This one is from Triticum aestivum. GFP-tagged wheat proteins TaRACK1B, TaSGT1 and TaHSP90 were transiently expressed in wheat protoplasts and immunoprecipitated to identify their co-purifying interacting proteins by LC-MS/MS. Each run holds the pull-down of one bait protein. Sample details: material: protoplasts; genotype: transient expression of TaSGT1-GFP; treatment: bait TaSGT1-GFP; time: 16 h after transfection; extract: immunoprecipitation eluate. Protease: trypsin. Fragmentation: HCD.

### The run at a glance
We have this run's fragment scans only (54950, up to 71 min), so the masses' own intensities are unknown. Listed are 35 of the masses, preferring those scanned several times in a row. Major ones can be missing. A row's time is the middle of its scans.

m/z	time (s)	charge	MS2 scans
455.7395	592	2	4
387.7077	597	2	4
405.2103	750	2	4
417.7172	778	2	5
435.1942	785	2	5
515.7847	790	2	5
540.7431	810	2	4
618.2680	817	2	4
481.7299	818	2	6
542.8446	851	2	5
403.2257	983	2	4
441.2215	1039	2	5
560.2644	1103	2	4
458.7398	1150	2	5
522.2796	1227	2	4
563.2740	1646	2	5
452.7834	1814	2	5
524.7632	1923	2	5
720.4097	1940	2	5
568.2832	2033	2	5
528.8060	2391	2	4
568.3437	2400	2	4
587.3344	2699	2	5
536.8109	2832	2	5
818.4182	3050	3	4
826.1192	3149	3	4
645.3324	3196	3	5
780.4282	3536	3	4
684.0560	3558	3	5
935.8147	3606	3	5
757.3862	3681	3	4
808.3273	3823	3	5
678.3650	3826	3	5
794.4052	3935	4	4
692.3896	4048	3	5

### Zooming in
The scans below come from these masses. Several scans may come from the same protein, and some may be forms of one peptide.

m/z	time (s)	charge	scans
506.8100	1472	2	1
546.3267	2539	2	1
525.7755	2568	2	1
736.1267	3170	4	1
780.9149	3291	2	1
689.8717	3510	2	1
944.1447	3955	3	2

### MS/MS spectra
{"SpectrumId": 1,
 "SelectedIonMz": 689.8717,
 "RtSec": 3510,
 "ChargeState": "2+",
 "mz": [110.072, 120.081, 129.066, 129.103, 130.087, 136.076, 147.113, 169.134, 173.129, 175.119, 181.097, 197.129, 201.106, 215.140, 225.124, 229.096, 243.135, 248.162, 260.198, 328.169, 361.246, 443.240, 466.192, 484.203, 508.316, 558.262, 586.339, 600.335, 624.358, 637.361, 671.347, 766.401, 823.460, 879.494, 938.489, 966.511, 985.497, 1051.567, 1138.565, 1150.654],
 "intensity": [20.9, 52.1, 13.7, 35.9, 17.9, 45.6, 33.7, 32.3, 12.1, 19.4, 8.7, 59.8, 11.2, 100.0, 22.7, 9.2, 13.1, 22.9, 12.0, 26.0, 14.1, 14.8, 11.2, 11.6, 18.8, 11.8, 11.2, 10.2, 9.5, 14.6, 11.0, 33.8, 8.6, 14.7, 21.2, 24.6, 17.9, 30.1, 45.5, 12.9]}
Top hit: MPVLDEASYLLK
Confidence: 80%
Marked peaks: 147.11 [y(1)]; 260.20 [y(2)]; 823.46 [y(7)]; 938.49 [y(8)]; 1051.57 [y(9)]; 1150.65 [y(10)]; 624.36 [y(11)^2+]; 229.10 [b(2)]; 328.17 [b(3)]; 129.10 [y(1)-18]; 130.09 [y(1)-17]; 201.11 [a(2)]; 136.08 [immonium Y]

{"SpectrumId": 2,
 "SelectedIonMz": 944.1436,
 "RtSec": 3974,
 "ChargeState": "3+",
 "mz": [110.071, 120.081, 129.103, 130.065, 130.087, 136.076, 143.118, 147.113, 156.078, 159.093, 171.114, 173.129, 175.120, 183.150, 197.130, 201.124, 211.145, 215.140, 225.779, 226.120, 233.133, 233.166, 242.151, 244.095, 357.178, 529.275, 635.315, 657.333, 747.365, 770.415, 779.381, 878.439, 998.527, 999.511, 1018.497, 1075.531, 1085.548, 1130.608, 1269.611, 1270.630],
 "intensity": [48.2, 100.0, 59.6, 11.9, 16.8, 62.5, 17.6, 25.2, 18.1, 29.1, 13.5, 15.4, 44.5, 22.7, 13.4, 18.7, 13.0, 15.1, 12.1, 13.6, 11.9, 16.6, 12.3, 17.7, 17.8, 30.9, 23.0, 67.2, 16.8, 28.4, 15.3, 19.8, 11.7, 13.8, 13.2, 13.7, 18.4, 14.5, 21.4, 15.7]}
Top hit: LQDAGYIIVGNIGDQWSDILGAPEGAR at M+2
Confidence: 50%
Alternative assignments: LQDAGYIIVGN(deam)IGDQWSDILGAPEGAR at M+1 30%; LQDAGYIIVGNIGDQ(deam)WSDILGAPEGAR at M+1 5%
Either deamidation, or the instrument picked a heavier isotope.
Marked peaks, assuming the first: 175.12 [y(1)]; 529.28 [y(5)]; 657.33 [y(7)]; 770.42 [y(8)]; 998.53 [y(10)]; 1085.55 [y(11)]; 242.15 [b(2)]; 357.18 [b(3)]; 226.12 [int. GAP]; 244.10 [int. DAG]; 136.08 [immonium Y]; 159.09 [immonium W]

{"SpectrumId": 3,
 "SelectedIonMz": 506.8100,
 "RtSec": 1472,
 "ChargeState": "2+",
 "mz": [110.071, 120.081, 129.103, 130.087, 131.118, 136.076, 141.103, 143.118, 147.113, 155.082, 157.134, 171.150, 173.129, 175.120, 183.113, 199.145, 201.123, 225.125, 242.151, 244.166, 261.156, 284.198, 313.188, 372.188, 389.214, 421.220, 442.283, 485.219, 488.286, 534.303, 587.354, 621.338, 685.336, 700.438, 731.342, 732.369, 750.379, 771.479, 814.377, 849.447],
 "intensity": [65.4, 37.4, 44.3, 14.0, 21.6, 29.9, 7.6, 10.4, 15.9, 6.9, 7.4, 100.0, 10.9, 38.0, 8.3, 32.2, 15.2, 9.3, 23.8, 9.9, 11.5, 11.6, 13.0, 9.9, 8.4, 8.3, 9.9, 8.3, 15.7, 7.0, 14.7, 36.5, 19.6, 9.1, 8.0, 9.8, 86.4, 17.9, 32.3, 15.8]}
Top hit: IQAIVVQNK
Confidence: 99%
Marked peaks: 147.11 [y(1)]; 261.16 [y(2)]; 389.21 [y(3)]; 488.29 [y(4)]; 587.35 [y(5)]; 700.44 [y(6)]; 771.48 [y(7)]; 242.15 [b(2)]; 313.19 [b(3)]; 129.10 [y(1)-18]; 130.09 [y(1)-17]; 372.19 [y(3)-17]; 225.13 [b(2)-17]

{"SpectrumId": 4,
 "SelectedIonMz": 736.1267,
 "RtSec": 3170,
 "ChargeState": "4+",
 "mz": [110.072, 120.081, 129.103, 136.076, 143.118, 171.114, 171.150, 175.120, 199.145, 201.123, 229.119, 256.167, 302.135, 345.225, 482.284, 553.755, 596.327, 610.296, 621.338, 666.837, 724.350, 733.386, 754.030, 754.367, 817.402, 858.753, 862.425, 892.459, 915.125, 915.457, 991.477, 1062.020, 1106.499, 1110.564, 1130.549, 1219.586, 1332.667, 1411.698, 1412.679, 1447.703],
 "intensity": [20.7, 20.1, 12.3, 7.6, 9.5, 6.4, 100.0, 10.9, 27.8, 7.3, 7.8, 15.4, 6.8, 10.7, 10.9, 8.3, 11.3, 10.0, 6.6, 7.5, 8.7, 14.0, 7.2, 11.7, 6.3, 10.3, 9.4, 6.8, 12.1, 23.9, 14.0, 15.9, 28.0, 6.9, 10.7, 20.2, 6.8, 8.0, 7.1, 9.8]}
Top hit: VVGILEAHGVDFASVDILDEEHNHGLR
Confidence: 99%
Marked peaks: 175.12 [y(1)]; 345.23 [y(3)]; 482.28 [y(4)]; 596.33 [y(5)]; 733.39 [y(6)]; 862.43 [y(7)]; 991.48 [y(8)]; 1106.50 [y(9)]; 553.76 [y(9)^2+]; 1219.59 [y(10)]; 610.30 [y(10)^2+]; 1332.67 [y(11)]; 666.84 [y(11)^2+]; 1447.70 [y(12)]; 724.35 [y(12)^2+]; 817.40 [y(14)^2+]; 1062.02 [y(19)^2+]; 1130.55 [y(20)^2+]; 754.03 [y(20)^3+]; 915.13 [y(25)^3+]; 199.15 [b(2)]; 256.17 [b(3)]; 171.15 [a(2)]; 143.12 [int. GI-28]; 171.11 [int. GI]; 201.12 [int. DI-28]; 229.12 [int. DI]; 302.14 [int. SVD]; 110.07 [immonium H]; 120.08 [immonium F]; 754.37 [y(20)^3+ M+1]; 915.46 [y(25)^3+ M+1]

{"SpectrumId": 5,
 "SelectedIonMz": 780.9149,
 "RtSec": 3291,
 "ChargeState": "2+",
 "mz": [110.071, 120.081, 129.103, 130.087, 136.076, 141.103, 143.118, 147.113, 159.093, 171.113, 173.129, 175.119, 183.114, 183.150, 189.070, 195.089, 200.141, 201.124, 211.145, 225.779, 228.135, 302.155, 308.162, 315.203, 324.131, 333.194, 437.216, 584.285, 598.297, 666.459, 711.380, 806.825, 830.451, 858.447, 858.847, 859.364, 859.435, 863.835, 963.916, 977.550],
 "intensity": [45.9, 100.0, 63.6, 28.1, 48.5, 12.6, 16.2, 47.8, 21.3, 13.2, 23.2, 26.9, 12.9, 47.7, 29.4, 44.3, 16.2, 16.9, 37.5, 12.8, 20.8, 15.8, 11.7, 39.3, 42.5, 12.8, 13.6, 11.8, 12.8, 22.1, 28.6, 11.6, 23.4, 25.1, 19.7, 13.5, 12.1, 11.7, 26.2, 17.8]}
Top hit: GHELFPTVYALWK
Confidence: 99%
Marked peaks: 147.11 [y(1)]; 333.19 [y(2)]; 977.55 [y(8)]; 195.09 [b(2)]; 324.13 [b(3)]; 437.22 [b(4)]; 584.29 [b(5)]; 129.10 [y(1)-18]; 130.09 [y(1)-17]; 173.13 [int. TV-28]; 183.11 [int. TV-18]; 201.12 [int. TV]; 110.07 [immonium H]; 120.08 [immonium F]; 136.08 [immonium Y]; 159.09 [immonium W]

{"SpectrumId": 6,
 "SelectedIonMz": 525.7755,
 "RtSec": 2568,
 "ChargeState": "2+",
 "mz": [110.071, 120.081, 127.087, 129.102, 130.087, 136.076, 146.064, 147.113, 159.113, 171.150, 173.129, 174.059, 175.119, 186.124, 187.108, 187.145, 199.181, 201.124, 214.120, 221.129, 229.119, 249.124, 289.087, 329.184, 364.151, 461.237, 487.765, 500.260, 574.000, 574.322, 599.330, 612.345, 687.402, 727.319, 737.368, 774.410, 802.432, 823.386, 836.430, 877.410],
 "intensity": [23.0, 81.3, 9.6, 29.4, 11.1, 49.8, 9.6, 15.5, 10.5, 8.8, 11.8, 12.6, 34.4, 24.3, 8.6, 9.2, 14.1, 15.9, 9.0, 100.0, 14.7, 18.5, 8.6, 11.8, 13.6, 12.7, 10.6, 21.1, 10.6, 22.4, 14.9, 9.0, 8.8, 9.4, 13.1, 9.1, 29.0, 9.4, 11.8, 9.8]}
Top hit: TFDILDQAK
Confidence: 99%
Marked peaks: 147.11 [y(1)]; 461.24 [y(4)]; 574.32 [y(5)]; 687.40 [y(6)]; 802.43 [y(7)]; 249.12 [b(2)]; 364.15 [b(3)]; 129.10 [y(1)-18]; 130.09 [y(1)-17]; 201.12 [y(2)-17]; 329.18 [y(3)-17]; 221.13 [a(2)]; 229.12 [int. DI]; 120.08 [immonium F]

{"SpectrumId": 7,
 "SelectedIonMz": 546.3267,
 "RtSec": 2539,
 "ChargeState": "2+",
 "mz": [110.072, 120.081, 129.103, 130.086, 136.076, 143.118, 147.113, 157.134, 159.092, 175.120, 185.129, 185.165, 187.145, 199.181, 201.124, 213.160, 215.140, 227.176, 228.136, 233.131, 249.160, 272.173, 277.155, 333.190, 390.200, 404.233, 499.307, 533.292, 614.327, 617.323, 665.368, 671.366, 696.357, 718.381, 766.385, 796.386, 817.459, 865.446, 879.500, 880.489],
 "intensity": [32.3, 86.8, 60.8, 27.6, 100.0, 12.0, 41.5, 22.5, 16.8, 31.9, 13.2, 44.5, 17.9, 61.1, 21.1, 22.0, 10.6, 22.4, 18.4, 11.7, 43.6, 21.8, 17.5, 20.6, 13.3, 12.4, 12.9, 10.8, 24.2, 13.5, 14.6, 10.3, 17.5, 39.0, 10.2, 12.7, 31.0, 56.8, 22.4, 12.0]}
Top hit: VLTLTGNFVK
Confidence: 35%
Marked peaks: 147.11 [y(1)]; 665.37 [y(6)]; 333.19 [y(6)^2+]; 879.50 [y(8)]; 213.16 [b(2)]; 129.10 [y(1)-18]; 130.09 [y(1)-17]; 185.17 [a(2)]; 120.08 [immonium F]

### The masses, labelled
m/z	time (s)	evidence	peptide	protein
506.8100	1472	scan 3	IQAIVVQNK	AP-1 complex subunit gamma (A0A3B6TKB7)
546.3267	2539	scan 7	VLTLTGNFVK (only a guess)	AP-1 complex subunit gamma (A0A3B6TKB7), if the peptide is right
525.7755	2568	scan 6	TFDILDQAK	3-dehydroquinate synthase, chloroplastic (A0A3B6LRA1)
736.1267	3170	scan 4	VVGILEAHGVDFASVDILDEEHNHGLR	Glutaredoxin domain-containing protein (A0A3B6KGG9)
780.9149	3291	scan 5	GHELFPTVYALWK	SUI1 domain-containing protein (A0A9R1M5F4)
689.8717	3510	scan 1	MPVLDEASYLLK (uncertain)	AP-1 complex subunit gamma (A0A3B6TKB7), if the peptide is right
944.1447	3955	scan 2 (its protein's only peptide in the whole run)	LQDAGYIIVGNIGDQWSDILGAPEGAR at M+2 (uncertain)	Acid phosphatase (A0A3B6IZW3) (rests on one peptide)